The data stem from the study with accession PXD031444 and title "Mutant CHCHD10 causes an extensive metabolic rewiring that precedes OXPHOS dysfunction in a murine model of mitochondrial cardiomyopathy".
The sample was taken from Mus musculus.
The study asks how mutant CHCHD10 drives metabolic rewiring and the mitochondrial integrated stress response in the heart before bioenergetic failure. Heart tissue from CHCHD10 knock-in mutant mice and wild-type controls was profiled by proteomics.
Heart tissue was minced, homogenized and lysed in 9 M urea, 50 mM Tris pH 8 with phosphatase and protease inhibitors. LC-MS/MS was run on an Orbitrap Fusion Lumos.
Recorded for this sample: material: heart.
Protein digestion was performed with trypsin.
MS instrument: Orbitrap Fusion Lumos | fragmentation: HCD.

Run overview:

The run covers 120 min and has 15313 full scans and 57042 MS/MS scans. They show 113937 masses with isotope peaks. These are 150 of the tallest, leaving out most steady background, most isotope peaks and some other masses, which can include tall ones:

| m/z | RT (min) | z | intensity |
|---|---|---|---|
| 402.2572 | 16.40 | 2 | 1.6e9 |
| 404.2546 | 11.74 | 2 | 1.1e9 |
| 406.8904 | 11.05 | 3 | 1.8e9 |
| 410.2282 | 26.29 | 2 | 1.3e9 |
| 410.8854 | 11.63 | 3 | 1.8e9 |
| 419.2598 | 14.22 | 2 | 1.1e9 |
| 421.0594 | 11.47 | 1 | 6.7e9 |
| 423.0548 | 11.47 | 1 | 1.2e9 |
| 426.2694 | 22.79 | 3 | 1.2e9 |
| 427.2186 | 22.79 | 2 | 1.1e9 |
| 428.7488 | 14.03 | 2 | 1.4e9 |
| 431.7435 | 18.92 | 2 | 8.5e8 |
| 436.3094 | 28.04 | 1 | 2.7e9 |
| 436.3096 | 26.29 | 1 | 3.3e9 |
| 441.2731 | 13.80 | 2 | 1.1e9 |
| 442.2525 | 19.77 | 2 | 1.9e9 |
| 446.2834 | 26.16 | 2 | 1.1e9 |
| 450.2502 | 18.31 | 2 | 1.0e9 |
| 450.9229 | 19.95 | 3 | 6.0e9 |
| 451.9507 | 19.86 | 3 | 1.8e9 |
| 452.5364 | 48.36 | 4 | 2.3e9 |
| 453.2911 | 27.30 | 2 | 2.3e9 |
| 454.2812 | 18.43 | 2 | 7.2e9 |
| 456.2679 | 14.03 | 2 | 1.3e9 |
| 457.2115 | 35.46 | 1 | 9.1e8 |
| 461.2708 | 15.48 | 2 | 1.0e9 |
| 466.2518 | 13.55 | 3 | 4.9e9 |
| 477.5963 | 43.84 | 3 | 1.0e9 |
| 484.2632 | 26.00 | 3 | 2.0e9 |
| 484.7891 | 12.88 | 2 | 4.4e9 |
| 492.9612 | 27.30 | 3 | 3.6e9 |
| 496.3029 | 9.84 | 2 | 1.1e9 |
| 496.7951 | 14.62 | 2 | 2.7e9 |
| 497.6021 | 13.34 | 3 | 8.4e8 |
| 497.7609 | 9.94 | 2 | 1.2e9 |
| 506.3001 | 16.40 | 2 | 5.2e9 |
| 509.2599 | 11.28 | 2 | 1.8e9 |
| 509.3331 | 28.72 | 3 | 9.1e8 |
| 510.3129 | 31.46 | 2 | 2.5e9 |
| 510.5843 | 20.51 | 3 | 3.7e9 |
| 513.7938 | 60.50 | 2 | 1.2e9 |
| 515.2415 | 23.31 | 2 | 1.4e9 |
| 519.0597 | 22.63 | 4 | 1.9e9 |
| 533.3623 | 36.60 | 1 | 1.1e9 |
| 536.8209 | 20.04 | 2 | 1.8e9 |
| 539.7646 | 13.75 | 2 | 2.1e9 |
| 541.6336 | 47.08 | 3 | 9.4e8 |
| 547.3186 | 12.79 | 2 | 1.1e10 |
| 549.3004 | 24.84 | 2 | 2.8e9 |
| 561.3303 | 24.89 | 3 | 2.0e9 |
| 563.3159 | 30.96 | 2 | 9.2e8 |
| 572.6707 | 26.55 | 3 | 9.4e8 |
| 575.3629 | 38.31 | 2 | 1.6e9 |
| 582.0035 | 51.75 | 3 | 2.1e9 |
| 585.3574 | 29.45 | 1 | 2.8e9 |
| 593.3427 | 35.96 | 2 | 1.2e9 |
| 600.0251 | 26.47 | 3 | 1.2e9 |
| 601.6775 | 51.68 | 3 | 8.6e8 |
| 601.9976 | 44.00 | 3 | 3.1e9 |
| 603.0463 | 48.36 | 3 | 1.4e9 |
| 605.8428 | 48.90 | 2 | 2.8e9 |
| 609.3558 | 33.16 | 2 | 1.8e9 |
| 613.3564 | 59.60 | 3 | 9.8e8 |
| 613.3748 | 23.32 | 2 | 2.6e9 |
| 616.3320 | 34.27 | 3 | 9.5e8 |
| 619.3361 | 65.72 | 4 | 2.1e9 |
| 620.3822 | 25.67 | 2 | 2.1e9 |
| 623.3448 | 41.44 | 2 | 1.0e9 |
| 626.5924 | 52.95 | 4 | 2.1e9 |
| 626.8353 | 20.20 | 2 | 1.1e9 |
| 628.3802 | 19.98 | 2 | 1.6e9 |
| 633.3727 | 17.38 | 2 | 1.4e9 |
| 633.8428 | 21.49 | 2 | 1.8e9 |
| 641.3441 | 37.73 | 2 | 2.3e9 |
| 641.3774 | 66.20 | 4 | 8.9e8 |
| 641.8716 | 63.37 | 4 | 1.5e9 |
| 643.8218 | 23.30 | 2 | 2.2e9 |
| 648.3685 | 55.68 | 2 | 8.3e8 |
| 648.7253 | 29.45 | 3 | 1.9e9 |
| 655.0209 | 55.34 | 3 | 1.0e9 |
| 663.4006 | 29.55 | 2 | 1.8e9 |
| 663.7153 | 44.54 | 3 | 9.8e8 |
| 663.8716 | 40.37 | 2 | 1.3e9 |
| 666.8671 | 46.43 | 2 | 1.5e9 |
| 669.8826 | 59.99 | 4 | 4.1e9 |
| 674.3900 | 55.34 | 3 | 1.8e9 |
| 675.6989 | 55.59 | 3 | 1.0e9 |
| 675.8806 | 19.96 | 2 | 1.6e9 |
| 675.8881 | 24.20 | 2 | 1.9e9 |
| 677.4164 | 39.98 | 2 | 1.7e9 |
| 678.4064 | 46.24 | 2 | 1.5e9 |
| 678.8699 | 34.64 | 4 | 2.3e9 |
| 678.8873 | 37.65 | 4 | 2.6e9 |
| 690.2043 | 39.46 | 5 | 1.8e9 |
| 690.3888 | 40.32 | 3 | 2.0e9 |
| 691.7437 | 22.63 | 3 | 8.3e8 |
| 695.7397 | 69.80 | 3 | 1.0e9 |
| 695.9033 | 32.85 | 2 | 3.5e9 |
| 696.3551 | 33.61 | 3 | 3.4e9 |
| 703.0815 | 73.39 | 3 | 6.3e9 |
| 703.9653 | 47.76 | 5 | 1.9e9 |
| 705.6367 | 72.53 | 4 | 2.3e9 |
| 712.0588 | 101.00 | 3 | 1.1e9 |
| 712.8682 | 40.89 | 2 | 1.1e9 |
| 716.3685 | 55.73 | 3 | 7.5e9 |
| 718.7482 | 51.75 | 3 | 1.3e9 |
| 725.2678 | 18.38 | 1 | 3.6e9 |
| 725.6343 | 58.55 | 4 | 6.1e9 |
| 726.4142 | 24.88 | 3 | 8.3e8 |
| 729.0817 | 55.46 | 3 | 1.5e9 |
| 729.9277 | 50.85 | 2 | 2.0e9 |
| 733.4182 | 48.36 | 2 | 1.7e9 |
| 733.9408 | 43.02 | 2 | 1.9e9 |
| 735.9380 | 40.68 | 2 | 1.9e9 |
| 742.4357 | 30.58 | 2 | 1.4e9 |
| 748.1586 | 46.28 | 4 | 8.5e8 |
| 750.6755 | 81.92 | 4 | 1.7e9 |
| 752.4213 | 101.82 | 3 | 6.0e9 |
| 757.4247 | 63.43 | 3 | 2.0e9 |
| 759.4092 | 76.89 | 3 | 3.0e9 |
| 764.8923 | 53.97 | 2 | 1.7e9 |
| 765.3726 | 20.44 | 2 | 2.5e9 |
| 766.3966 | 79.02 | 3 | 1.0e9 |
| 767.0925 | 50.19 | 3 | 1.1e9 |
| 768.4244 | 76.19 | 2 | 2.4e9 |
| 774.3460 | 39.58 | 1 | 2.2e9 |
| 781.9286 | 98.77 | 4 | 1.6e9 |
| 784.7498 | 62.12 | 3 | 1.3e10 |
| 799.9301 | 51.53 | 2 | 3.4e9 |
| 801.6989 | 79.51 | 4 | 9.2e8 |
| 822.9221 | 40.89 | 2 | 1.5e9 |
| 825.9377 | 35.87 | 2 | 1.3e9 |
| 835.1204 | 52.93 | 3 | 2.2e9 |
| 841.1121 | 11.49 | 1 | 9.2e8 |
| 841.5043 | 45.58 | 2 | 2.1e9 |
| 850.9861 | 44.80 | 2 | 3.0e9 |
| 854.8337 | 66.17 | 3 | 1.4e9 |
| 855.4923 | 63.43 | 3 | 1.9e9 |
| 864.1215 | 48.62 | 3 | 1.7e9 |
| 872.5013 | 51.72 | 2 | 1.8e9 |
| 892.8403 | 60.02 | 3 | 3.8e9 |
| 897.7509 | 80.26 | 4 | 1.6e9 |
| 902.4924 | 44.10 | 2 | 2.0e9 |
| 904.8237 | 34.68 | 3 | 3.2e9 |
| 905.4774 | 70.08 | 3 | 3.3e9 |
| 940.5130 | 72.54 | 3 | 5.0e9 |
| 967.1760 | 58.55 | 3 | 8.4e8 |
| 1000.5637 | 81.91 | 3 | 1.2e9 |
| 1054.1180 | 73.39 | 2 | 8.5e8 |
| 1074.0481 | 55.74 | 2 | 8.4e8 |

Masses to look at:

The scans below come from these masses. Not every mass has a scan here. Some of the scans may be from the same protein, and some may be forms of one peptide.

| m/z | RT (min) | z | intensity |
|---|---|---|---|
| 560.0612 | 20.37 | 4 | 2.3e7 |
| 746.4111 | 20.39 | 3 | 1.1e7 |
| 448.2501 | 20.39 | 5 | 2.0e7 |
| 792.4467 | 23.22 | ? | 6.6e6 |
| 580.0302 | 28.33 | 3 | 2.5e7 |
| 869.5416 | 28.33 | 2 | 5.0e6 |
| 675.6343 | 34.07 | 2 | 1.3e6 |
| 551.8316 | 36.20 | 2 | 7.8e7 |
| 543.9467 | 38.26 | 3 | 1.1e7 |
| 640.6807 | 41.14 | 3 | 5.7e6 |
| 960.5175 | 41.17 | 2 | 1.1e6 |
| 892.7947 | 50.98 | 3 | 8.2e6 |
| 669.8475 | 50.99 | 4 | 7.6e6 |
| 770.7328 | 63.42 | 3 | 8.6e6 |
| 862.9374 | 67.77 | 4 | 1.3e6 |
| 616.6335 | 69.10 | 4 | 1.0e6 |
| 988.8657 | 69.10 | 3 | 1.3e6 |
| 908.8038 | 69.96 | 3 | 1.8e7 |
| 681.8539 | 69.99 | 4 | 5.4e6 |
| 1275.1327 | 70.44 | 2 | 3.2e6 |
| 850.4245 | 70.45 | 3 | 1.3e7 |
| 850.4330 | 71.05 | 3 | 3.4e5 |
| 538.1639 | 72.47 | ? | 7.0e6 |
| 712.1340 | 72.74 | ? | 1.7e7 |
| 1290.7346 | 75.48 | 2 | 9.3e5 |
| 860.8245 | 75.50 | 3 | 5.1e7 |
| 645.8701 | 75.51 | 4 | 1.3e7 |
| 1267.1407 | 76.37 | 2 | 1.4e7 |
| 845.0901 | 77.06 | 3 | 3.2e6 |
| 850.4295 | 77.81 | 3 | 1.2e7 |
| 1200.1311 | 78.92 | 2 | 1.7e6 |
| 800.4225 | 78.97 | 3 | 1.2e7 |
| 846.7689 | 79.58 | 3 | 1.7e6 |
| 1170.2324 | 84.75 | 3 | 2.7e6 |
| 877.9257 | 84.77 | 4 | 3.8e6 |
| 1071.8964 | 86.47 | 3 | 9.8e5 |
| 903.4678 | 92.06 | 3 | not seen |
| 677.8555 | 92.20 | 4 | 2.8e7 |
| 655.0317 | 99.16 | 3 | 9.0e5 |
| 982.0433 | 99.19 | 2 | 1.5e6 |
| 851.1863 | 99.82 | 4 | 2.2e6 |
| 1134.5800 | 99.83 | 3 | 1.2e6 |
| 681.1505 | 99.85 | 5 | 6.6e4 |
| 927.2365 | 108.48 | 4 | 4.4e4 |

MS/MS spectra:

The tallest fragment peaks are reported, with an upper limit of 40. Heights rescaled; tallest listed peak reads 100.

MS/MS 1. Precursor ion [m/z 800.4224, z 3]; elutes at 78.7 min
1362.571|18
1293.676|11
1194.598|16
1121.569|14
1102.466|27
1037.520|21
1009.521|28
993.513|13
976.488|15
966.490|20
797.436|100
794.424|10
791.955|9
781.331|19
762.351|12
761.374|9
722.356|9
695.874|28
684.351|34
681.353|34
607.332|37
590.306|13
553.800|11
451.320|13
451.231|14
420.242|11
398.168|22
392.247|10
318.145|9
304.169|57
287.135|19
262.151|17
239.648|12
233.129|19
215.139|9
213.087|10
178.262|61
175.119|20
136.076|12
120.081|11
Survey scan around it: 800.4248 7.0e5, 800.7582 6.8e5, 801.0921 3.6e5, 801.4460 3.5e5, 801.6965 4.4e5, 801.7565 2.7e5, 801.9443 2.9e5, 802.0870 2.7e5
Candidate: (+304.21)-SYELPDGQVITIGN(+0.98)ERFR, 99%
Protein: Actin, aortic smooth muscle (Acta2, P62737) (or a close relative)
Fragment matches: imm F at 120.081, imm Y at 136.076, y1 at 175.119, PD internal at 213.087, IT internal at 215.139, y3^2 at 239.648, y4^2 at 304.169, b1 at 392.247, PDGQ internal at 398.168, y9^2 at 553.800, y4-NH3 at 590.306, y4 at 607.332, b3 at 684.351, y12^2 at 695.874, y5 at 722.356, y6-H2O at 761.374, y6-NH3 at 762.351, precursor-H2O^3 at 794.424, b4 at 797.436, y8-NH3 at 976.488, y8 at 993.513, b6 at 1009.521, b8 at 1194.598, b9 at 1293.676

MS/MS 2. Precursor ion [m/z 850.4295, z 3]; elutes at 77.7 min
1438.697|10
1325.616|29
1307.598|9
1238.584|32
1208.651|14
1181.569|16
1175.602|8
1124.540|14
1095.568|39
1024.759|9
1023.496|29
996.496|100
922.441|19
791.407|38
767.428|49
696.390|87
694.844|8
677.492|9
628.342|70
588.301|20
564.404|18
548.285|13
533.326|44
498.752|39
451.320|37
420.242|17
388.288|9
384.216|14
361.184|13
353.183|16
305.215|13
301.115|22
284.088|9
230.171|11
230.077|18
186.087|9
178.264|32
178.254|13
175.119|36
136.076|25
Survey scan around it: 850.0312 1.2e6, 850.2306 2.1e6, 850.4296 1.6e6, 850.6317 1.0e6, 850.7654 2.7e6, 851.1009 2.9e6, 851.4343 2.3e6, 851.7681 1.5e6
Candidate: (+304.21)-DLYANN(+0.98)VLSGGTTM(+15.99)YPGIADR, 70% / (+304.21)-DLYAN(+0.98)NVLSGGTTM(+15.99)YPGIADR, 15%
Localization is not certain.
Protein: Actin, aortic smooth muscle (Acta2, P62737) (or a close relative)
Fragment matches under the best match: imm Y at 136.076, y1 at 175.119, AN internal at 186.087, NN(+0.98) internal at 230.077, ANN(+0.98) internal at 301.115, whole tag at 305.215, y3 at 361.184, b1 at 420.242, b2 at 533.326, y6 at 628.342, b3 at 696.390, b4 at 767.428, y7 at 791.407, b6 at 996.496, b7 at 1095.568, b8 at 1208.651

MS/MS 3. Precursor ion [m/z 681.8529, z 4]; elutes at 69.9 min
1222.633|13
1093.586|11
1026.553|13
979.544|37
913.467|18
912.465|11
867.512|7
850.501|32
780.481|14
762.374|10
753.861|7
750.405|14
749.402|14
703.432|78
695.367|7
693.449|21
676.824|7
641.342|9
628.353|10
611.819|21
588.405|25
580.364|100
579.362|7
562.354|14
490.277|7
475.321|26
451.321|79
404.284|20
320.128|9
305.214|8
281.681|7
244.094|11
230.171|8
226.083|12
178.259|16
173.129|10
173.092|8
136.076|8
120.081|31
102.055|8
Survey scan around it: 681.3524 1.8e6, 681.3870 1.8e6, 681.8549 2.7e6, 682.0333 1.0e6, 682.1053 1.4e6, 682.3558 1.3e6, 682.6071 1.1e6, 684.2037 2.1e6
Candidate: (+304.21)-VALDFENEM(+15.99)ATAASSSSLEK(+304.21), 99%
Protein: Actin, aortic smooth muscle (Acta2, P62737) (or a close relative)
Fragment matches: imm E at 102.055, imm F at 120.081, AT internal at 173.092, EN-H2O internal at 226.083, EN internal at 244.094, y2-H2O^2 at 281.681, whole tag at 305.214, M(+15.99)AT internal at 320.128, b1 at 404.284, y1 at 451.321, b2 at 475.321, y2-H2O at 562.354, y2 at 580.364, b3 at 588.405, y3 at 693.449, b4 at 703.432, y4 at 780.481, b5 at 850.501, y5 at 867.512, b6 at 979.544, b7 at 1093.586, b8 at 1222.633

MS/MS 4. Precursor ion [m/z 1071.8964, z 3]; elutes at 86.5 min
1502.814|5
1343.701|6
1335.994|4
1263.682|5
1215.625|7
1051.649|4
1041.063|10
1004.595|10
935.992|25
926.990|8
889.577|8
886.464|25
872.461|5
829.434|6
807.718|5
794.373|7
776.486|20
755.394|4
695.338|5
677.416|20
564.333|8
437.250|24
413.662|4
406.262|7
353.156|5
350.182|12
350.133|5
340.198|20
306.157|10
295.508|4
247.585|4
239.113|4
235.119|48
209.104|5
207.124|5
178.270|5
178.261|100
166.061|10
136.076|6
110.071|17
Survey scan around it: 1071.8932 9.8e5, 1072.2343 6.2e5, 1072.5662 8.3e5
Candidate: (+304.21)-TTGIVLDSGDGVTHNVPIYEGYALPHAI, 99%
Protein: Actin, aortic smooth muscle (Acta2, P62737) (or a close relative)
Fragment matches: imm H at 110.071, imm Y at 136.076, PH-CO internal at 207.124, HA internal at 209.104, PH internal at 235.119, TH internal at 239.113, PHA internal at 306.157, y3 at 340.198, YEG internal at 350.133, THN internal at 353.156, b1 at 406.262, y4 at 437.250, b3 at 564.333, b4 at 677.416, b5 at 776.486, b14^2 at 829.434, b15^2 at 886.464, b6 at 889.577, b16-H2O^2 at 926.990, b16^2 at 935.992, b7 at 1004.595, b18^2 at 1041.063, b21^2 at 1215.625, b10 at 1263.682, y12 at 1343.701, b13-H2O at 1502.814

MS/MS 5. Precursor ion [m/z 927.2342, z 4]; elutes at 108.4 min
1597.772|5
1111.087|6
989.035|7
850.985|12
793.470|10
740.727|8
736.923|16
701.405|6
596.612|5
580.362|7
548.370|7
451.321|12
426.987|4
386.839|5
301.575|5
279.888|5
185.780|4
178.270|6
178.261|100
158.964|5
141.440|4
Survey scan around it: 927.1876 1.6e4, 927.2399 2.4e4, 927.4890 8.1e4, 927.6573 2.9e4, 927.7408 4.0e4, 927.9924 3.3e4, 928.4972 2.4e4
Candidate: (+304.21)-EK(+304.21)LC(+57.02)YVALDFENEMATAASSSSLEK(+304.21), 90%
Protein: Actin, aortic smooth muscle (Acta2, P62737) (or a close relative)
Fragment matches: y1 at 451.321, y2 at 580.362, b6^2 at 701.405, b7^2 at 736.923, b8^2 at 793.470, b9^2 at 850.985, b11^2 at 989.035

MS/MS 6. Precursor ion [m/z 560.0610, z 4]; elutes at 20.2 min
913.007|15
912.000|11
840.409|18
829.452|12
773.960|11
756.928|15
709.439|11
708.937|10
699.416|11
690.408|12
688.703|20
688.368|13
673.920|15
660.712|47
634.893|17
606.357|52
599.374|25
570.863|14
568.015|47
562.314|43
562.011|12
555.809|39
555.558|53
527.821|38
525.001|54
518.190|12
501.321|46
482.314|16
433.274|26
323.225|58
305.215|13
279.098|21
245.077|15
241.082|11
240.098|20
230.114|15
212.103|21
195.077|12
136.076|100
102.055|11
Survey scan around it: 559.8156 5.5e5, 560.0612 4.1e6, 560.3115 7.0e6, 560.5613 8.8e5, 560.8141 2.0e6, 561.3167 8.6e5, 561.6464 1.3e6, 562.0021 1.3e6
Candidate: (+304.21)-QEYDEAGPSIVHRK(+304.21), 99%
Protein: Actin, aortic smooth muscle (Acta2, P62737) (or a close relative)
Fragment matches: imm E at 102.055, imm Y at 136.076, whole tag at 305.215, b1 at 433.274, precursor-H2O^4 at 555.558, precursor-NH3^4 at 555.809, b2 at 562.314, y7^2 at 570.863, y8^2 at 599.374, y9^2 at 634.893, y10-H2O^2 at 690.408, y10^2 at 699.416, y11^2 at 756.928, y12-H2O^2 at 829.452, b4 at 840.409

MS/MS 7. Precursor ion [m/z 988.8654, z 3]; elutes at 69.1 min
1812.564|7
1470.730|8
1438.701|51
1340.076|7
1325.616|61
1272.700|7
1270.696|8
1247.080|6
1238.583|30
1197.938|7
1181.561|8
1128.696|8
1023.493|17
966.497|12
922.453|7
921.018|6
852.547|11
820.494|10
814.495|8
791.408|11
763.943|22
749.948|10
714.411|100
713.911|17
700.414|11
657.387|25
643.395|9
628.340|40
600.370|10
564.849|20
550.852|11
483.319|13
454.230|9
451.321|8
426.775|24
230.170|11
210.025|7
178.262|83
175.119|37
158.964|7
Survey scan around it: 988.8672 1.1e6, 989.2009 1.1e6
Candidate: (+304.21)-K(+304.21)DLYANNVLSGGTTMYPGIADR, 99%
Protein: Actin, aortic smooth muscle (Acta2, P62737) (or a close relative)
Fragment matches: y1 at 175.119, b2^2 at 426.775, PGIAD internal at 454.230, b3^2 at 483.319, b4^2 at 564.849, b5^2 at 600.370, y6 at 628.340, b6^2 at 657.387, b7^2 at 714.411, b8^2 at 763.943, y7 at 791.408, b9^2 at 820.494, b2 at 852.547, b12^2 at 921.018, y8 at 922.453, y9 at 1023.493, b4 at 1128.696, y11 at 1181.561, y12 at 1238.583, y13 at 1325.616, y14 at 1438.701

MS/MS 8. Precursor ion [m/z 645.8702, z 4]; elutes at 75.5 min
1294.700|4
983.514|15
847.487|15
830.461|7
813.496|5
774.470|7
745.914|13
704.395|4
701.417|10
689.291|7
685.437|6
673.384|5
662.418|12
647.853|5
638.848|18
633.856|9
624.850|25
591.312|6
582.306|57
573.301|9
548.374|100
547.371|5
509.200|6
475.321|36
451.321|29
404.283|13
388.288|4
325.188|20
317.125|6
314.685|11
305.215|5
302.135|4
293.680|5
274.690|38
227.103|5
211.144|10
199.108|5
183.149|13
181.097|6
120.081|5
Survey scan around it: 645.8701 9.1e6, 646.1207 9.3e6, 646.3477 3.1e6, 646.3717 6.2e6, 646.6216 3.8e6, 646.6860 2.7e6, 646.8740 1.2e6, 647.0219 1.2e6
Candidate: (+304.21)-VAPEEH(+15.99)PTLLTEAPLNPK(+304.21), 90%
Protein: Actin, aortic smooth muscle (Acta2, P62737) (or a close relative)
Fragment matches: PT-H2O internal at 181.097, PL-CO internal at 183.149, PT internal at 199.108, PL internal at 211.144, PE internal at 227.103, y2^2 at 274.690, TEA internal at 302.135, whole tag at 305.215, PLN internal at 325.188, b1 at 404.283, y1 at 451.321, b2 at 475.321, PEEH(+15.99) internal at 509.200, y2 at 548.374, b8-H2O^2 at 582.306, b8^2 at 591.312, b9-H2O^2 at 638.848, b9^2 at 647.853, y3 at 662.418, b4 at 701.417, b10^2 at 704.395, b11-H2O^2 at 745.914, b5 at 830.461, b6 at 983.514, b9 at 1294.700

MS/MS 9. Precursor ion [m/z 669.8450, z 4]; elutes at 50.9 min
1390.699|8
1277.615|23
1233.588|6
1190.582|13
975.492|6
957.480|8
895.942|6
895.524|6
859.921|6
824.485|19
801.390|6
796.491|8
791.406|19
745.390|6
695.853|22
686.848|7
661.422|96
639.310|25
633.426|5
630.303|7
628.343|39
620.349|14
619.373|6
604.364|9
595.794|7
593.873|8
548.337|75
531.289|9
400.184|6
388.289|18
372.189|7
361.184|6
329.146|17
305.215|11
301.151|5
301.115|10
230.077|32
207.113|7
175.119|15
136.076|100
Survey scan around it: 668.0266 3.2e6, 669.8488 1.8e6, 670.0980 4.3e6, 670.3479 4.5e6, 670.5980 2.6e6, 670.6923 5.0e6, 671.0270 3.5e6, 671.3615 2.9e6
Against scan 7, the neutral mass is about 288.22 Da lighter. Shared peaks include that scan's y1, y6 and y7.
Candidate: K(+304.21)DLYANNVLSGGTTM(+15.99)YPGIADR, 90%
Protein: Actin, aortic smooth muscle (Acta2, P62737) (or a close relative)
Fragment matches: imm Y at 136.076, y1 at 175.119, whole tag at 305.215, y3 at 361.184, y5 at 531.289, b2 at 548.337, y6 at 628.343, a3 at 633.426, b3 at 661.422, y7 at 791.406, a4 at 796.491, b4 at 824.485, b5 at 895.524, y9-CH4SO at 975.492, y12-CH4SO at 1190.582, y13-CH4SO at 1277.615, y14-CH4SO at 1390.699

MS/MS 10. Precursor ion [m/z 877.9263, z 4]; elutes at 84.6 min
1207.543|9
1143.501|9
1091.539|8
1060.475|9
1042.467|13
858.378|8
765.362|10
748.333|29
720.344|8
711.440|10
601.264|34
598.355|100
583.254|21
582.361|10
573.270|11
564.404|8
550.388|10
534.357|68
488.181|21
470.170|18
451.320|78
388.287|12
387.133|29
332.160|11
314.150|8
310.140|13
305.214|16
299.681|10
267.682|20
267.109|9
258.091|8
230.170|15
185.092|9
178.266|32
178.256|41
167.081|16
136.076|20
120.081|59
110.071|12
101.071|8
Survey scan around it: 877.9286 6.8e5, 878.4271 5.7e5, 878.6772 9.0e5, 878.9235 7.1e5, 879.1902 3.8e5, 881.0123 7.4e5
Candidate: C(+57.02)PETLFQPSFIGMESAGIHETTYNSIM(+15.99)K(+304.21), 90%
Protein: Actin, aortic smooth muscle (Acta2, P62737) (or a close relative)
Fragment matches: imm Q at 101.071, imm H at 110.071, imm F at 120.081, imm Y at 136.076, PS-H2O internal at 167.081, PS internal at 185.092, b2 at 258.091, HE internal at 267.109, y2-CH4SO^2 at 267.682, y2^2 at 299.681, whole tag at 305.214, PSF-H2O internal at 314.150, PSF internal at 332.160, b3 at 387.133, y1 at 451.320, b4-H2O at 470.170, b4 at 488.181, y2-CH4SO at 534.357, a5 at 573.270, b5-H2O at 583.254, y2 at 598.355, b5 at 601.264, y3 at 711.440, b6 at 748.333, b7-H2O at 858.378, b9-H2O at 1042.467, b9 at 1060.475, b10 at 1207.543

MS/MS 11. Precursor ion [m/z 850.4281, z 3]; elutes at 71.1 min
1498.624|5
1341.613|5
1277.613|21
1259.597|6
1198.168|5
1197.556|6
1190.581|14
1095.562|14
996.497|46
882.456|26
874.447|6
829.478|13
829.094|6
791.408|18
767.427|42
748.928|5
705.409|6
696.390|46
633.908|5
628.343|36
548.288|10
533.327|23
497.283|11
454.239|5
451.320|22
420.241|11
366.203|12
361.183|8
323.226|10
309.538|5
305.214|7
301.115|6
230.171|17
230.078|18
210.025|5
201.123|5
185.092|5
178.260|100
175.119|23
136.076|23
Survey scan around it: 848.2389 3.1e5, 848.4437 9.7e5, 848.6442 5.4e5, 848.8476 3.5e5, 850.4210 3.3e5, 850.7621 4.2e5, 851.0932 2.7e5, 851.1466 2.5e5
Against scan 9, this peptide measures about 127.09 Da lighter. The peaks in common include scan 9's y1, y3, y6 and y7.
Candidate: (+304.21)-DLYAN(+0.98)NVLSGGTTM(+15.99)YPGIADR, 85%
Protein: Actin, aortic smooth muscle (Acta2, P62737) (or a close relative)
Fragment matches: imm Y at 136.076, y1 at 175.119, LS internal at 201.123, N(+0.98)N internal at 230.078, AN(+0.98)N internal at 301.115, whole tag at 305.214, y3 at 361.183, b1 at 420.241, b2 at 533.327, y6 at 628.343, b3 at 696.390, b4 at 767.427, y7 at 791.408, precursor-CH4SO^3 at 829.094, y8-CH4SO at 874.447, b5 at 882.456, b6 at 996.497, b7 at 1095.562, y12-CH4SO at 1190.581, y11 at 1197.556, y13-CH4SO at 1277.613, y13 at 1341.613

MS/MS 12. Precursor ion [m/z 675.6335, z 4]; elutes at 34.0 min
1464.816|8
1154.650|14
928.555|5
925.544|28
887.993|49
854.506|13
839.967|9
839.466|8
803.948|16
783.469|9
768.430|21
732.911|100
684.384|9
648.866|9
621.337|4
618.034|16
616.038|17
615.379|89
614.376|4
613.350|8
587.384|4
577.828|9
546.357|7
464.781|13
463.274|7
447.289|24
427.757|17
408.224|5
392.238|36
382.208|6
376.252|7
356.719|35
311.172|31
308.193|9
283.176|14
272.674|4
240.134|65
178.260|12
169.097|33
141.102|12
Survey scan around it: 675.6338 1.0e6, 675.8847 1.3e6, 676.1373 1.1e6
Candidate: no reliable match

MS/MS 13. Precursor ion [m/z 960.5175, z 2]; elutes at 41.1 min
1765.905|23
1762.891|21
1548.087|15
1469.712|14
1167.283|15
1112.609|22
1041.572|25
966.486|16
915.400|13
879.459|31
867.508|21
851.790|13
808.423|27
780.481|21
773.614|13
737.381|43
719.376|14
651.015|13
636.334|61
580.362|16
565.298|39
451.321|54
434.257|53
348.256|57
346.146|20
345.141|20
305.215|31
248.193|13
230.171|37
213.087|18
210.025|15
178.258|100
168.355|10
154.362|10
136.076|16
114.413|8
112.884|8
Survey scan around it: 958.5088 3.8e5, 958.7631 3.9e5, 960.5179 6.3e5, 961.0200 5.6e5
Compared with scan 3, the neutral mass is about 804.36 Da lighter. The peaks in common include scan 3's y1, y2, y4 and y5.
Candidate: (+304.21)-EMATAASSSSLEK(+304.21), 99%
Protein: Actin, aortic smooth muscle (Acta2, P62737) (or a close relative)
Fragment matches: whole tag at 305.215, b1 at 434.257, y1 at 451.321, b2 at 565.298, y2 at 580.362, b3 at 636.334, b4-H2O at 719.376, b4 at 737.381, y4 at 780.481, b5 at 808.423, y5 at 867.508, b6 at 879.459, b7 at 966.486, y7 at 1041.572, y8 at 1112.609, b12 at 1469.712

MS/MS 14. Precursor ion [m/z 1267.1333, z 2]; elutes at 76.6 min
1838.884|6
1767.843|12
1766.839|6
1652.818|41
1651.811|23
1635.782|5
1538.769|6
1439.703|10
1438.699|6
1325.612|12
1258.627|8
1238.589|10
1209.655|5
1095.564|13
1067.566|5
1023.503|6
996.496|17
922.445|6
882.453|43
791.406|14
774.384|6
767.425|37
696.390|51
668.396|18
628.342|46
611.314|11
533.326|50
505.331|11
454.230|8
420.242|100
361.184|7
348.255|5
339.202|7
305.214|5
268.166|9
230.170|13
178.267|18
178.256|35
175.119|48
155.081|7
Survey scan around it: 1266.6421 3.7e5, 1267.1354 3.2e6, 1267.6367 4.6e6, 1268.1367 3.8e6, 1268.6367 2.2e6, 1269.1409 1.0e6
Relative to scan 11, this peptide measures about 16.01 Da lighter. The peaks in common include that scan's b4, b5, b6, b7, y1, y3, y6 and y7. Shifted by that mass: scan 11's y13 to 1325.612.
Candidate: (+304.21)-DLYAN(+0.98)NVLSGGTTMYPGIADR, 99%
Protein: Actin, aortic smooth muscle (Acta2, P62737) (or a close relative)
Fragment matches: PG internal at 155.081, y1 at 175.119, PGI internal at 268.166, whole tag at 305.214, PGIA internal at 339.202, y3 at 361.184, b1 at 420.242, PGIAD internal at 454.230, a2 at 505.331, b2 at 533.326, y6-NH3 at 611.314, y6 at 628.342, a3 at 668.396, b3 at 696.390, b4 at 767.425, y7-NH3 at 774.384, y7 at 791.406, b5 at 882.453, y8 at 922.445, b6 at 996.496, y9 at 1023.503, a7 at 1067.566, b7 at 1095.564, y12 at 1238.589, precursor-NH3^2 at 1258.627, y13 at 1325.612, y14 at 1438.699, y14 iso1 at 1439.703, y16 at 1651.811, y16 iso1 at 1652.818, y17 at 1766.839, y17 iso1 at 1767.843

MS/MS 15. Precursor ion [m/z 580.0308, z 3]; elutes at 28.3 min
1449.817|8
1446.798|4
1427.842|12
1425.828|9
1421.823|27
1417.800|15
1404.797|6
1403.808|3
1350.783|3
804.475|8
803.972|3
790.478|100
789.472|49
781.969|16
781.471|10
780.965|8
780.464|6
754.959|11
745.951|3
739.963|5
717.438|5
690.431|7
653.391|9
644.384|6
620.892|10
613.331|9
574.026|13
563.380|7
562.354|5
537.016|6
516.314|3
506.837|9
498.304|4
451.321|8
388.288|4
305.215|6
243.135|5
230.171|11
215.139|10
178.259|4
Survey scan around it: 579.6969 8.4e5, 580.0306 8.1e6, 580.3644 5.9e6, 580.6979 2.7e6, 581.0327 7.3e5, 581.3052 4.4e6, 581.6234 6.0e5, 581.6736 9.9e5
Candidate: EIVRDIK(+304.21)EK(+304.21), 99%
Protein: Actin, aortic smooth muscle (Acta2, P62737) (or a close relative)
Fragment matches: a2 at 215.139, b2 at 243.135, whole tag at 305.215, y1 at 451.321, b4 at 498.304, y3^2 at 506.837, y8^3 at 537.016, y2-H2O at 562.354, y4^2 at 563.380, precursor-H2O^3 at 574.026, b5 at 613.331, y5^2 at 620.892, b8^2 at 644.384, y6-NH3^2 at 690.431, y7-NH3^2 at 739.963

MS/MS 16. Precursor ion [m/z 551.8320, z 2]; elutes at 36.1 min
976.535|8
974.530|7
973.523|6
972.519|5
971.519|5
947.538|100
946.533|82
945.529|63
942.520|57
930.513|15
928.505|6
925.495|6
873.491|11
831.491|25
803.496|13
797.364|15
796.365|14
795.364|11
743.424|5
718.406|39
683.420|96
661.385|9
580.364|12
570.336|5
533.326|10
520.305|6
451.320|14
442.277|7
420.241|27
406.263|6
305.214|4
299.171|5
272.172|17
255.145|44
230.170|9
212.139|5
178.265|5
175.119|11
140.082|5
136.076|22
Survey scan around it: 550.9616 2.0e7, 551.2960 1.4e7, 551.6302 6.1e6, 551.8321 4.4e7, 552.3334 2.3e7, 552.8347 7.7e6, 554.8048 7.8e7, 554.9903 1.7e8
Candidate: (+304.21)-DIQGLPR, 99%
Protein: EH domain-containing protein 2 (Ehd2, Q8BH64)
Fragment matches: y1 at 175.119, y2-NH3 at 255.145, y2 at 272.172, IQG internal at 299.171, whole tag at 305.214, b1 at 420.241, y4 at 442.277, b2 at 533.326, y5 at 570.336, b3 at 661.385, y6 at 683.420, b4 at 718.406, a5 at 803.496, b5 at 831.491

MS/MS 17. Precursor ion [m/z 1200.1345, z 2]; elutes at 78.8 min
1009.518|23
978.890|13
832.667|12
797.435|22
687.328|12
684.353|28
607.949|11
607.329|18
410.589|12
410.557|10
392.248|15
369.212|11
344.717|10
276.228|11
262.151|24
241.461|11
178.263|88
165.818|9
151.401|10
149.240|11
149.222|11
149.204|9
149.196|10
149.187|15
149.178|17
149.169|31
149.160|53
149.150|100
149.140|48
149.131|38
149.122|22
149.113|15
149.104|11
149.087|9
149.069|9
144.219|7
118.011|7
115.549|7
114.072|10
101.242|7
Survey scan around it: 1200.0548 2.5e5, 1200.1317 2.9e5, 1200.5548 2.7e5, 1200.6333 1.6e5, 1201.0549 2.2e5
The same neutral mass as scan 1, in a different charge state and at about the same time. The peaks in common include that scan's b1, b3, b4, b6 and y4.
Candidate: (+304.21)-SYELPDGQVITIGN(+0.98)ERFR, 65%
Protein: Actin, aortic smooth muscle (Acta2, P62737) (or a close relative), if the peptide is right
Fragment matches: b1 at 392.248, y4 at 607.329, b3 at 684.353, b4 at 797.435, b6 at 1009.518

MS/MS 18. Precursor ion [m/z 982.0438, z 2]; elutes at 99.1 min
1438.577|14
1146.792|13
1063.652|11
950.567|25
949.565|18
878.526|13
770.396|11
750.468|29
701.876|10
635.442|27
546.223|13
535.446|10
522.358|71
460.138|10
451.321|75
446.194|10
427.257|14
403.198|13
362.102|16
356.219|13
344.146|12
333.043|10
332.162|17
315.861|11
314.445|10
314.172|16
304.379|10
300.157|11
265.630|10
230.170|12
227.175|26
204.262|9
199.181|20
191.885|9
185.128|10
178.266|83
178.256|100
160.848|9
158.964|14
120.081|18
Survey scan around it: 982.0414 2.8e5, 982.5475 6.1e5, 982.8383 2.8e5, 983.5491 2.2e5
Candidate: LLEALDDMLAQDIAK(+304.21), 99%
Protein: EH domain-containing protein 2 (Ehd2, Q8BH64)
Fragment matches: a2 at 199.181, b2 at 227.175, ALD internal at 300.157, LEA internal at 314.172, LDD internal at 344.146, b3 at 356.219, DDM internal at 362.102, b4 at 427.257, y1 at 451.321, y2 at 522.358, y3 at 635.442, y4 at 750.468, b7 at 770.396, y5 at 878.526, y6 at 949.565

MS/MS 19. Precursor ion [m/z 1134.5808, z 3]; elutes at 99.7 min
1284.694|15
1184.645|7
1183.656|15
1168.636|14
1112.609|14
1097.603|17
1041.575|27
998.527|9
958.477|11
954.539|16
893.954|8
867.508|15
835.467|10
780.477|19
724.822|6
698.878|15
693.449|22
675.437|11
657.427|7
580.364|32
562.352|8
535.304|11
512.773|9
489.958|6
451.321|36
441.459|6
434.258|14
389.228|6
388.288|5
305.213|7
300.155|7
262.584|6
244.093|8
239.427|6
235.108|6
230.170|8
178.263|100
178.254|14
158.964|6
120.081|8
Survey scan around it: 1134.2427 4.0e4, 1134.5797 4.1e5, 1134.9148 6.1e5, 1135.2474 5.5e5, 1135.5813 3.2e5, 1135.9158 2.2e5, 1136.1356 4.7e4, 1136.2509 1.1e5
Compared with scan 5, this peptide measures about 304.19 Da lighter. The peaks in common include scan 5's y1 and y2. Moved by the same mass, divided by the ion's charge: scan 5's b9^2 to 698.878.
Candidate: EK(+304.21)LC(+57.02)YVALDFENEMATAASSSSLEK(+304.21), 99%
Protein: Actin, aortic smooth muscle (Acta2, P62737) (or a close relative)
Fragment matches: imm F at 120.081, EN internal at 244.093, ALD internal at 300.155, whole tag at 305.213, y5^2 at 434.258, y1 at 451.321, y7-NH3^2 at 512.773, b2 at 562.352, y2 at 580.364, b3-H2O at 657.427, b3 at 675.437, y3 at 693.449, b9^2 at 698.878, y4 at 780.477, b4 at 835.467, y5 at 867.508, b12^2 at 893.954, y6 at 954.539, b13^2 at 958.477, b5 at 998.527, y7 at 1041.575, b6 at 1097.603, y8 at 1112.609, b7 at 1168.636, y9 at 1183.656, y10 at 1284.694

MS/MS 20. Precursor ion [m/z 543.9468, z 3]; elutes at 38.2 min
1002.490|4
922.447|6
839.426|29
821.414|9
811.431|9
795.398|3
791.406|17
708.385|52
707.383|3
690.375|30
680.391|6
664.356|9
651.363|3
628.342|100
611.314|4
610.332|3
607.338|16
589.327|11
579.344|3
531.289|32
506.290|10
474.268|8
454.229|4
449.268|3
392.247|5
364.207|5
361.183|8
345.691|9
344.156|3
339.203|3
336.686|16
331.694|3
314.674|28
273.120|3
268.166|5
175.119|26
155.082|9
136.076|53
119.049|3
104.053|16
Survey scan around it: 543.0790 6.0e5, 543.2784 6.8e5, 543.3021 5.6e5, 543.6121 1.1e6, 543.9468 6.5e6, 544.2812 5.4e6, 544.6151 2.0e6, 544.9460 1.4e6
Candidate: (+304.21)-SGGTTMYPGIADR, 50% / (+304.21)-SGGTTMYPGLADR, 50%
I/L variants: identical fragment masses.
Protein: Actin, aortic smooth muscle (Acta2, P62737) (or a close relative)
Fragment matches under the best match: imm M at 104.053, imm Y at 136.076, PG internal at 155.082, y1 at 175.119, PGI internal at 268.166, y2-NH3 at 273.120, y6^2 at 314.674, PGIA internal at 339.203, y3-NH3 at 344.156, y3 at 361.183, b1 at 392.247, b2 at 449.268, PGIAD internal at 454.229, y4 at 474.268, b3 at 506.290, y5 at 531.289, a4 at 579.344, b4-H2O at 589.327, b4 at 607.338, y6-H2O at 610.332, y6-NH3 at 611.314, y6 at 628.342, a5 at 680.391, b5-H2O at 690.375, b5 at 708.385, y7 at 791.406, a6 at 811.431, b6-H2O at 821.414, b6 at 839.426, y8 at 922.447, b7 at 1002.490

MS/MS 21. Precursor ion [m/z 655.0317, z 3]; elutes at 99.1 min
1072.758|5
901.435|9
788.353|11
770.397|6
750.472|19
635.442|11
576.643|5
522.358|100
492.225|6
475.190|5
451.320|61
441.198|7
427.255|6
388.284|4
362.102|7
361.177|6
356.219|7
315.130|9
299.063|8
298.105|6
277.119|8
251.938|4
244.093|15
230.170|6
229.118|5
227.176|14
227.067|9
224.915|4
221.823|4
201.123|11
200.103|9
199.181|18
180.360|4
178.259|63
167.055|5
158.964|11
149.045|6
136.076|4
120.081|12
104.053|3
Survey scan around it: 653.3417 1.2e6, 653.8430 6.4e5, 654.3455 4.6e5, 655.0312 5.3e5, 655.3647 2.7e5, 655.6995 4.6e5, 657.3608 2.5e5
Same neutral mass as scan 18, at another charge and at about the same time. Shared peaks include that scan's b2, b3, b4, b7, y1, y2, y3 and y4.
Candidate: LLEALDDMLAQDIAK(+304.21), 99%
Protein: EH domain-containing protein 2 (Ehd2, Q8BH64)
Fragment matches: imm M at 104.053, a2 at 199.181, AQ internal at 200.103, LD-CO internal at 201.123, b2 at 227.176, LD internal at 229.118, QD internal at 244.093, AQD internal at 315.130, b3 at 356.219, DDM internal at 362.102, b4 at 427.255, y1 at 451.320, LDDM internal at 475.190, y2 at 522.358, y3 at 635.442, y4 at 750.472, b7 at 770.397, b8 at 901.435

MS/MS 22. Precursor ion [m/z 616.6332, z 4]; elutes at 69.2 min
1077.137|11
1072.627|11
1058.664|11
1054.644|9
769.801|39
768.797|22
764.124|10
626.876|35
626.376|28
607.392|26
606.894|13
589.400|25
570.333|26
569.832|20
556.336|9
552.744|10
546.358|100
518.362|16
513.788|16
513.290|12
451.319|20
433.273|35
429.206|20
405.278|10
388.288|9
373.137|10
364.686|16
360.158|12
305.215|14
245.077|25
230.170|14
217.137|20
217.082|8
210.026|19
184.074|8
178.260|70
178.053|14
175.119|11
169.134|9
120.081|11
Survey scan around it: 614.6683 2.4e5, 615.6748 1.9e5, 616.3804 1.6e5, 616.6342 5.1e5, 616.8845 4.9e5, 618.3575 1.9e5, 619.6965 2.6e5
Candidate: (+304.21)-RYNSLSILPAALGK(+304.21)PVR, 90%
Protein: Prostamide/prostaglandin F synthase (Prxl2b, Q9DB60)
Fragment matches: y1 at 175.119, whole tag at 305.215, b6^2 at 513.290, b7^2 at 569.832, b7^2 iso1 at 570.333, y9^2 at 606.894, b8^2 at 626.376, b8^2 iso1 at 626.876

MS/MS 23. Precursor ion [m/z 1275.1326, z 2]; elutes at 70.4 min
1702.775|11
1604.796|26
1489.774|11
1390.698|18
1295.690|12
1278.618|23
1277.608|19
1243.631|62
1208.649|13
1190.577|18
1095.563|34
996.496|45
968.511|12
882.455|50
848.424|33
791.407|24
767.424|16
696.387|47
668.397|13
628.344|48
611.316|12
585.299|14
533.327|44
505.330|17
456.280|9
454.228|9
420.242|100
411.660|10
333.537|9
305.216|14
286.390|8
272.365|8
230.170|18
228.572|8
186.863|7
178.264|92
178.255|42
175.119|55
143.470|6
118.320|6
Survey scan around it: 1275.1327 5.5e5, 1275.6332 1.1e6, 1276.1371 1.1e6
Same neutral mass as scan 11, at another charge. Recurring here: that scan's b3, b4, b5, b6, b7, y1, y6 and y7.
Candidate: (+304.21)-DLYAN(+0.98)NVLSGGTTM(+15.99)YPGIADR, 95%
Protein: Actin, aortic smooth muscle (Acta2, P62737) (or a close relative)
Fragment matches: y1 at 175.119, whole tag at 305.216, b1 at 420.242, PGIAD internal at 454.228, a2 at 505.330, b2 at 533.327, y6-NH3 at 611.316, y6 at 628.344, a3 at 668.397, b3 at 696.387, b4 at 767.424, y7 at 791.407, b5 at 882.455, b6 at 996.496, b7 at 1095.563, y12-CH4SO at 1190.577, b8 at 1208.649, y13-CH4SO at 1277.608, y13-CH4SO iso1 at 1278.618, b9 at 1295.690, y14-CH4SO at 1390.698, y15-CH4SO at 1489.774

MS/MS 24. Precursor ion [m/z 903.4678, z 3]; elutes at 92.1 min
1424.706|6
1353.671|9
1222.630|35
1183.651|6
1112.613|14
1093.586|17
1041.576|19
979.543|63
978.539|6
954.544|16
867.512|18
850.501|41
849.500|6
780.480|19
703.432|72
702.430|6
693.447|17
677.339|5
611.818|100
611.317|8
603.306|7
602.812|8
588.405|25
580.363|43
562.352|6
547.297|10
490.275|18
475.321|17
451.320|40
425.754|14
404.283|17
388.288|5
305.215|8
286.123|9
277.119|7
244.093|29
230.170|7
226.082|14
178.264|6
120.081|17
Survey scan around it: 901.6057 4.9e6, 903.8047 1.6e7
Relative to scan 3, the neutral mass is about 16.00 Da lighter. Shared peaks include scan 3's b6, b7, b8, y1, y2, y3, y4 and y5.
Candidate: (+304.21)-VALDFENEMATAASSSSLEK(+304.21), 99%
Protein: Actin, aortic smooth muscle (Acta2, P62737) (or a close relative)
Fragment matches: imm F at 120.081, EN-H2O internal at 226.082, EN internal at 244.093, FE internal at 277.119, whole tag at 305.215, b1 at 404.283, y1 at 451.320, b2 at 475.321, y2-H2O at 562.352, y2 at 580.363, b3 at 588.405, y3 at 693.447, b4 at 703.432, y4 at 780.480, y5-H2O at 849.500, b5 at 850.501, y5 at 867.512, y6 at 954.544, b6 at 979.543, y7 at 1041.576, b7 at 1093.586, y8 at 1112.613, y9 at 1183.651, b8 at 1222.630, b9 at 1353.671, b10 at 1424.706

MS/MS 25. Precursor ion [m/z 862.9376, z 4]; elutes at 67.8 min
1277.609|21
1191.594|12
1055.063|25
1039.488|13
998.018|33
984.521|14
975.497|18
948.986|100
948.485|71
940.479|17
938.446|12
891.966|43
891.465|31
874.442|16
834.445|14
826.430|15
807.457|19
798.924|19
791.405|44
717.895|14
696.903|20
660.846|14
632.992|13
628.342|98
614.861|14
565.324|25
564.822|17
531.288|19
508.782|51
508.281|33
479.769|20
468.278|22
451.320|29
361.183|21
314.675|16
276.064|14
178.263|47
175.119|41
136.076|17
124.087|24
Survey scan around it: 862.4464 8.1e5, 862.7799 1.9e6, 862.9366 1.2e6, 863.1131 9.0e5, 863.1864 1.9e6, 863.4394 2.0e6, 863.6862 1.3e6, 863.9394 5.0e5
Against scan 9, the neutral mass is about 772.37 Da heavier. The peaks in common include scan 9's y1, y3, y5, y6 and y7.
Candidate: C(+57.02)DIDIRK(+304.21)DLYANNVLSGGTTM(+15.99)YPGIADR, 99%
Protein: Actin, aortic smooth muscle (Acta2, P62737) (or a close relative)
Fragment matches: imm Y at 136.076, y1 at 175.119, b2 at 276.064, y6^2 at 314.675, y3 at 361.183, y5 at 531.288, y6 at 628.342, b8^2 at 660.846, y7 at 791.405, b10^2 at 798.924, b11^2 at 834.445, y8-CH4SO at 874.442, b12^2 at 891.465, b12^2 iso1 at 891.966, y8 at 938.446, b13^2 at 948.485, b13^2 iso1 at 948.986, y9-CH4SO at 975.497, b14^2 at 998.018, y9 at 1039.488, y13-CH4SO at 1277.609

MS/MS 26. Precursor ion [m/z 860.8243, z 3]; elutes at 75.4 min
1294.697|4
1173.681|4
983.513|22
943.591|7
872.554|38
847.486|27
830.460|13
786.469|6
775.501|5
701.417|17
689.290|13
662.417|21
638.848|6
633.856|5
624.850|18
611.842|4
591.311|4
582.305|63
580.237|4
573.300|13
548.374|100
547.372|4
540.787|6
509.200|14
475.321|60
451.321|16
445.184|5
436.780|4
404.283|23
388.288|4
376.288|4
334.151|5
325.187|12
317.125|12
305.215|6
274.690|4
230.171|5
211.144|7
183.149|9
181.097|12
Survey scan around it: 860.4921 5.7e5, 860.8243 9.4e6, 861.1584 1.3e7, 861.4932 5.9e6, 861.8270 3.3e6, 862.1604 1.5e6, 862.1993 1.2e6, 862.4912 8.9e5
Same neutral mass as scan 8, in a different charge state and at about the same time. The peaks in common include that scan's b5, b6, b8^2, b9, y1, y2, y2^2 and y3.
Candidate: (+304.21)-VAPEEH(+15.99)PTLLTEAPLNPK(+304.21), 90%
Protein: Actin, aortic smooth muscle (Acta2, P62737) (or a close relative)
Fragment matches: PL-CO internal at 183.149, PL internal at 211.144, y2^2 at 274.690, whole tag at 305.215, PLN internal at 325.187, a1 at 376.288, b1 at 404.283, y5^2 at 436.780, y1 at 451.321, b2 at 475.321, PEEH(+15.99) internal at 509.200, b7^2 at 540.787, y2 at 548.374, b8-H2O^2 at 582.305, b8^2 at 591.311, b9-H2O^2 at 638.848, y3 at 662.417, b4 at 701.417, y4 at 775.501, b5 at 830.460, y5 at 872.554, y6 at 943.591, b6 at 983.513, y8 at 1173.681, b9 at 1294.697

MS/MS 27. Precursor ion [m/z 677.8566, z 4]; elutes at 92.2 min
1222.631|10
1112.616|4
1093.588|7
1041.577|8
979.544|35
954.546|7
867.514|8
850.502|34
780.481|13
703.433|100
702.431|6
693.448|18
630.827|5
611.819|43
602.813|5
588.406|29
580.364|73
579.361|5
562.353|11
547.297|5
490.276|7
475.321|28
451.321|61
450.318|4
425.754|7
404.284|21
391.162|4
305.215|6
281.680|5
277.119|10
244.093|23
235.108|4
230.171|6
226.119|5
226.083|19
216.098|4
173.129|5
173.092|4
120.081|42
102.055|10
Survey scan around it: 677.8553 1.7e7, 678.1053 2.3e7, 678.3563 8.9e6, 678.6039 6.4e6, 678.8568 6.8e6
Same neutral mass as scan 24, in a different charge state and at about the same time. The peaks in common include that scan's y1, y2, y3, y4, y5, y6, y7 and y8.
Candidate: (+304.21)-VALDFENEMATAASSSSLEK(+304.21), 99%
Protein: Actin, aortic smooth muscle (Acta2, P62737) (or a close relative)
Fragment matches: imm E at 102.055, imm F at 120.081, AT internal at 173.092, EN-CO internal at 216.098, EN-H2O internal at 226.083, EN internal at 244.093, FE internal at 277.119, y2-H2O^2 at 281.680, whole tag at 305.215, FEN internal at 391.162, b1 at 404.284, y1 at 451.321, b2 at 475.321, y2-H2O at 562.353, y2 at 580.364, b3 at 588.406, y3 at 693.448, b4 at 703.433, y4 at 780.481, b5 at 850.502, y5 at 867.514, y6 at 954.546, b6 at 979.544, y7 at 1041.577, b7 at 1093.588, y8 at 1112.616, b8 at 1222.631

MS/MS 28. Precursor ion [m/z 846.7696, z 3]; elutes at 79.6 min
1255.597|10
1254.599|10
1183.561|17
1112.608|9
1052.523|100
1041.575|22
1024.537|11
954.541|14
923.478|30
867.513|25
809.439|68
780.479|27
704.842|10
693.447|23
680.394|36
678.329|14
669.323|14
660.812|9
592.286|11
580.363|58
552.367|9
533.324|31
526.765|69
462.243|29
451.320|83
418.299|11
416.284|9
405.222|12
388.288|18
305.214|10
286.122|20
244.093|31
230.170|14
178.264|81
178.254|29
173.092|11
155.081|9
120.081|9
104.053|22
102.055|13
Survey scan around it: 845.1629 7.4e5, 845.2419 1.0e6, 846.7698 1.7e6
Compared with scan 24, this peptide measures about 170.09 Da lighter. Recurring here: that scan's y1, y2, y3, y4, y5, y6, y7 and y8. Shifted by that mass: scan 24's b4 to 533.324 (b2 here), b5 to 680.394 (b3 here), b6 to 809.439 (b4 here), b7 to 923.478 (b5 here), b8 to 1052.523 (b6 here).
Candidate: (+304.21)-LDFENEMATAASSSSLEK(+304.21), 99%
Protein: Actin, aortic smooth muscle (Acta2, P62737) (or a close relative)
Fragment matches: imm E at 102.055, imm M at 104.053, imm F at 120.081, AT-H2O internal at 155.081, AT internal at 173.092, EN internal at 244.093, whole tag at 305.214, b1 at 418.299, y1 at 451.320, b2 at 533.324, y2 at 580.363, b3 at 680.394, y3 at 693.447, y4 at 780.479, b4 at 809.439, y5 at 867.513, b5 at 923.478, y6 at 954.541, y7 at 1041.575, b6 at 1052.523, y8 at 1112.608, b7 at 1183.561, b8 at 1254.599, b8 iso1 at 1255.597

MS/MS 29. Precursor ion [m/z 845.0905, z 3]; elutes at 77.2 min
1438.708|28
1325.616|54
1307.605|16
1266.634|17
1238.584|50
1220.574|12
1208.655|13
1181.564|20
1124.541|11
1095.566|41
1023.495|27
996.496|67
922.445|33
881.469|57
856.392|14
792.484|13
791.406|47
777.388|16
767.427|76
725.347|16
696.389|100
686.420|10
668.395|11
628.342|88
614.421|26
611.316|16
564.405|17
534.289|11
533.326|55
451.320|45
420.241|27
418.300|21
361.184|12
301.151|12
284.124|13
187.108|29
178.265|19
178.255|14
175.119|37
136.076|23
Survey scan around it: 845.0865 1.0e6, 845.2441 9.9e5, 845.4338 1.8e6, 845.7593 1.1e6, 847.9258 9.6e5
Same neutral mass as scan 14, in a different charge state. A modification may sit on another residue here, which would move the fragments between the two sites. Recurring here: scan 14's y3, y6, y7, y8, y9, y12, y13 and y14.
Candidate: (+304.21)-DLYANN(+0.98)VLSGGTTMYPGIADR, 98%
Protein: Actin, aortic smooth muscle (Acta2, P62737) (or a close relative)
Fragment matches: imm Y at 136.076, y1 at 175.119, y3 at 361.184, b1 at 420.241, b2 at 533.326, y6-NH3 at 611.316, y6 at 628.342, a3 at 668.395, b3 at 696.389, b4 at 767.427, y7 at 791.406, b5 at 881.469, y8 at 922.445, b6 at 996.496, y9 at 1023.495, b7 at 1095.566, y10 at 1124.541, y11 at 1181.564, b8 at 1208.655, y12-H2O at 1220.574, y12 at 1238.584, y13-H2O at 1307.605, y13 at 1325.616, y14 at 1438.708

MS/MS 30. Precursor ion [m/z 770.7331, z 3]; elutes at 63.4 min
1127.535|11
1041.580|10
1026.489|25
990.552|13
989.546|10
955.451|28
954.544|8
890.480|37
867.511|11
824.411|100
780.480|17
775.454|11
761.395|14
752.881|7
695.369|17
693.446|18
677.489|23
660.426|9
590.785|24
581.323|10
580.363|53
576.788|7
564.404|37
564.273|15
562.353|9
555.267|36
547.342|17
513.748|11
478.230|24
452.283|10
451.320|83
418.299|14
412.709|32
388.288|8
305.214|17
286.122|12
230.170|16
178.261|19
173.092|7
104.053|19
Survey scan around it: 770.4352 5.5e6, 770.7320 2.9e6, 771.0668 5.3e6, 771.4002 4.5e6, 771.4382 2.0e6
Relative to scan 28, the neutral mass is about 228.11 Da lighter. Recurring here: scan 28's y1, y2, y3, y4, y5, y6 and y7. Shifted by that mass: that scan's b3 to 452.283 (b1 here), b4 to 581.323 (b2 here), b5 to 695.369 (b3 here), b6 to 824.411 (b4 here), b7 to 955.451 (b5 here).
Candidate: (+304.21)-FENEMATAASSSSLEK(+304.21), 99%
Protein: Actin, aortic smooth muscle (Acta2, P62737) (or a close relative)
Fragment matches: imm M at 104.053, AT internal at 173.092, whole tag at 305.214, y1 at 451.320, b1 at 452.283, y2-H2O at 562.353, y2 at 580.363, b2 at 581.323, y3 at 693.446, b3 at 695.369, y4 at 780.480, b4 at 824.411, y5 at 867.511, y6 at 954.544, b5 at 955.451, b6 at 1026.489, y7 at 1041.580, b7 at 1127.535

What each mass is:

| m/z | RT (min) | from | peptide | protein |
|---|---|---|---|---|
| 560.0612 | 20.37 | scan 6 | (+304.21)-QEYDEAGPSIVHRK(+304.21) | Acta2 (or a close relative) |
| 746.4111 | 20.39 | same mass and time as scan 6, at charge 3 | (+304.21)-QEYDEAGPSIVHRK(+304.21) | Acta2 (or a close relative) |
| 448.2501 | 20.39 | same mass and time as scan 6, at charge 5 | (+304.21)-QEYDEAGPSIVHRK(+304.21) | Acta2 (or a close relative) |
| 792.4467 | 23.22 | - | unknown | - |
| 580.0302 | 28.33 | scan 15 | EIVRDIK(+304.21)EK(+304.21) | Acta2 (or a close relative) |
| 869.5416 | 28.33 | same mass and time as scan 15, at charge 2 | EIVRDIK(+304.21)EK(+304.21) | Acta2 (or a close relative) |
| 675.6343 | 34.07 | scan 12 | unknown | - |
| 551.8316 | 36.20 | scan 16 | (+304.21)-DIQGLPR | Ehd2 |
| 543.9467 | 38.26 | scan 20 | (+304.21)-SGGTTMYPGIADR (I or L uncertain) | Acta2 (or a close relative) |
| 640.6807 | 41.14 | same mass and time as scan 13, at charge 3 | (+304.21)-EMATAASSSSLEK(+304.21) | Acta2 (or a close relative) |
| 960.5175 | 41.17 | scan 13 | (+304.21)-EMATAASSSSLEK(+304.21) | Acta2 (or a close relative) |
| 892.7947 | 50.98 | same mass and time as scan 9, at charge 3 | K(+304.21)DLYANNVLSGGTTM(+15.99)YPGIADR | Acta2 (or a close relative) |
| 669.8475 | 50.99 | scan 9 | K(+304.21)DLYANNVLSGGTTM(+15.99)YPGIADR | Acta2 (or a close relative) |
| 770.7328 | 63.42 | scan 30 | (+304.21)-FENEMATAASSSSLEK(+304.21) | Acta2 (or a close relative) |
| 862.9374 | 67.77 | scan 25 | C(+57.02)DIDIRK(+304.21)DLYANNVLSGGTTM(+15.99)YPGIADR | Acta2 (or a close relative) |
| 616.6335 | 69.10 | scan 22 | (+304.21)-RYNSLSILPAALGK(+304.21)PVR | Prxl2b |
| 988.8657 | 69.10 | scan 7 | (+304.21)-K(+304.21)DLYANNVLSGGTTMYPGIADR | Acta2 (or a close relative) |
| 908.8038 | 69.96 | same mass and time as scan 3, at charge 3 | (+304.21)-VALDFENEM(+15.99)ATAASSSSLEK(+304.21) | Acta2 (or a close relative) |
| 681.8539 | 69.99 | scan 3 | (+304.21)-VALDFENEM(+15.99)ATAASSSSLEK(+304.21) | Acta2 (or a close relative) |
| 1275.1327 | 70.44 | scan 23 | (+304.21)-DLYAN(+0.98)NVLSGGTTM(+15.99)YPGIADR | Acta2 (or a close relative) |
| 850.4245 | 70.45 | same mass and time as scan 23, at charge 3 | (+304.21)-DLYAN(+0.98)NVLSGGTTM(+15.99)YPGIADR | Acta2 (or a close relative) |
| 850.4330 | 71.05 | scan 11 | (+304.21)-DLYAN(+0.98)NVLSGGTTM(+15.99)YPGIADR | Acta2 (or a close relative) |
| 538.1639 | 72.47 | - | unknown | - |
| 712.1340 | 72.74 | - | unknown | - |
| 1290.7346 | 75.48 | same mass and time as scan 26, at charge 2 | (+304.21)-VAPEEH(+15.99)PTLLTEAPLNPK(+304.21) | Acta2 (or a close relative) |
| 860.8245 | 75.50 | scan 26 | (+304.21)-VAPEEH(+15.99)PTLLTEAPLNPK(+304.21) | Acta2 (or a close relative) |
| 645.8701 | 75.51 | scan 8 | (+304.21)-VAPEEH(+15.99)PTLLTEAPLNPK(+304.21) | Acta2 (or a close relative) |
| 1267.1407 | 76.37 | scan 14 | (+304.21)-DLYAN(+0.98)NVLSGGTTMYPGIADR | Acta2 (or a close relative) |
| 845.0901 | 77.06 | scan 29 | (+304.21)-DLYANN(+0.98)VLSGGTTMYPGIADR | Acta2 (or a close relative) |
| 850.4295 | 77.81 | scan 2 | (+304.21)-DLYANN(+0.98)VLSGGTTM(+15.99)YPGIADR (site uncertain) | Acta2 (or a close relative) |
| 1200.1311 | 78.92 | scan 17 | (+304.21)-SYELPDGQVITIGN(+0.98)ERFR (uncertain) | Acta2 (or a close relative), if the peptide is right |
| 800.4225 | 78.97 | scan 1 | (+304.21)-SYELPDGQVITIGN(+0.98)ERFR | Acta2 (or a close relative) |
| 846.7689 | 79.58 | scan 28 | (+304.21)-LDFENEMATAASSSSLEK(+304.21) | Acta2 (or a close relative) |
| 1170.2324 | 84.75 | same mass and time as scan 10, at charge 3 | C(+57.02)PETLFQPSFIGMESAGIHETTYNSIM(+15.99)K(+304.21) | Acta2 (or a close relative) |
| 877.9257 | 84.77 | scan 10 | C(+57.02)PETLFQPSFIGMESAGIHETTYNSIM(+15.99)K(+304.21) | Acta2 (or a close relative) |
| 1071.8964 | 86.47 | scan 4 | (+304.21)-TTGIVLDSGDGVTHNVPIYEGYALPHAI | Acta2 (or a close relative) |
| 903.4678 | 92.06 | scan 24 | (+304.21)-VALDFENEMATAASSSSLEK(+304.21) | Acta2 (or a close relative) |
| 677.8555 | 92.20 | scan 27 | (+304.21)-VALDFENEMATAASSSSLEK(+304.21) | Acta2 (or a close relative) |
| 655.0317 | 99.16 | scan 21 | LLEALDDMLAQDIAK(+304.21) | Ehd2 |
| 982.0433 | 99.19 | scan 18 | LLEALDDMLAQDIAK(+304.21) | Ehd2 |
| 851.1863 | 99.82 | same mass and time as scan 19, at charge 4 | EK(+304.21)LC(+57.02)YVALDFENEMATAASSSSLEK(+304.21) | Acta2 (or a close relative) |
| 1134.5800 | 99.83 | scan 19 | EK(+304.21)LC(+57.02)YVALDFENEMATAASSSSLEK(+304.21) | Acta2 (or a close relative) |
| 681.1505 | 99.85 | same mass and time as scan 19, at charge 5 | EK(+304.21)LC(+57.02)YVALDFENEMATAASSSSLEK(+304.21) | Acta2 (or a close relative) |
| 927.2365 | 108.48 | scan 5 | (+304.21)-EK(+304.21)LC(+57.02)YVALDFENEMATAASSSSLEK(+304.21) | Acta2 (or a close relative) |

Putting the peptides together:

- Scans 1, 2, 3, 4, 5, 6, 7, 8, 9, 10, 11, 13, 14, 15, 19, 20, 23, 24, 25, 26, 27, 28, 29 and 30: 15 peptides of Actin, aortic smooth muscle (Acta2, P62737). These scans cover residues 98-115, 150-177, 209-314 and 362-375 of its 377 residues. Each could also come from a close relative. Scan 17 may belong here too.
- Scans 16, 18 and 21: 2 peptides of EH domain-containing protein 2 (Ehd2, Q8BH64). These scans cover residues 281-287 and 378-392 of its 543 residues.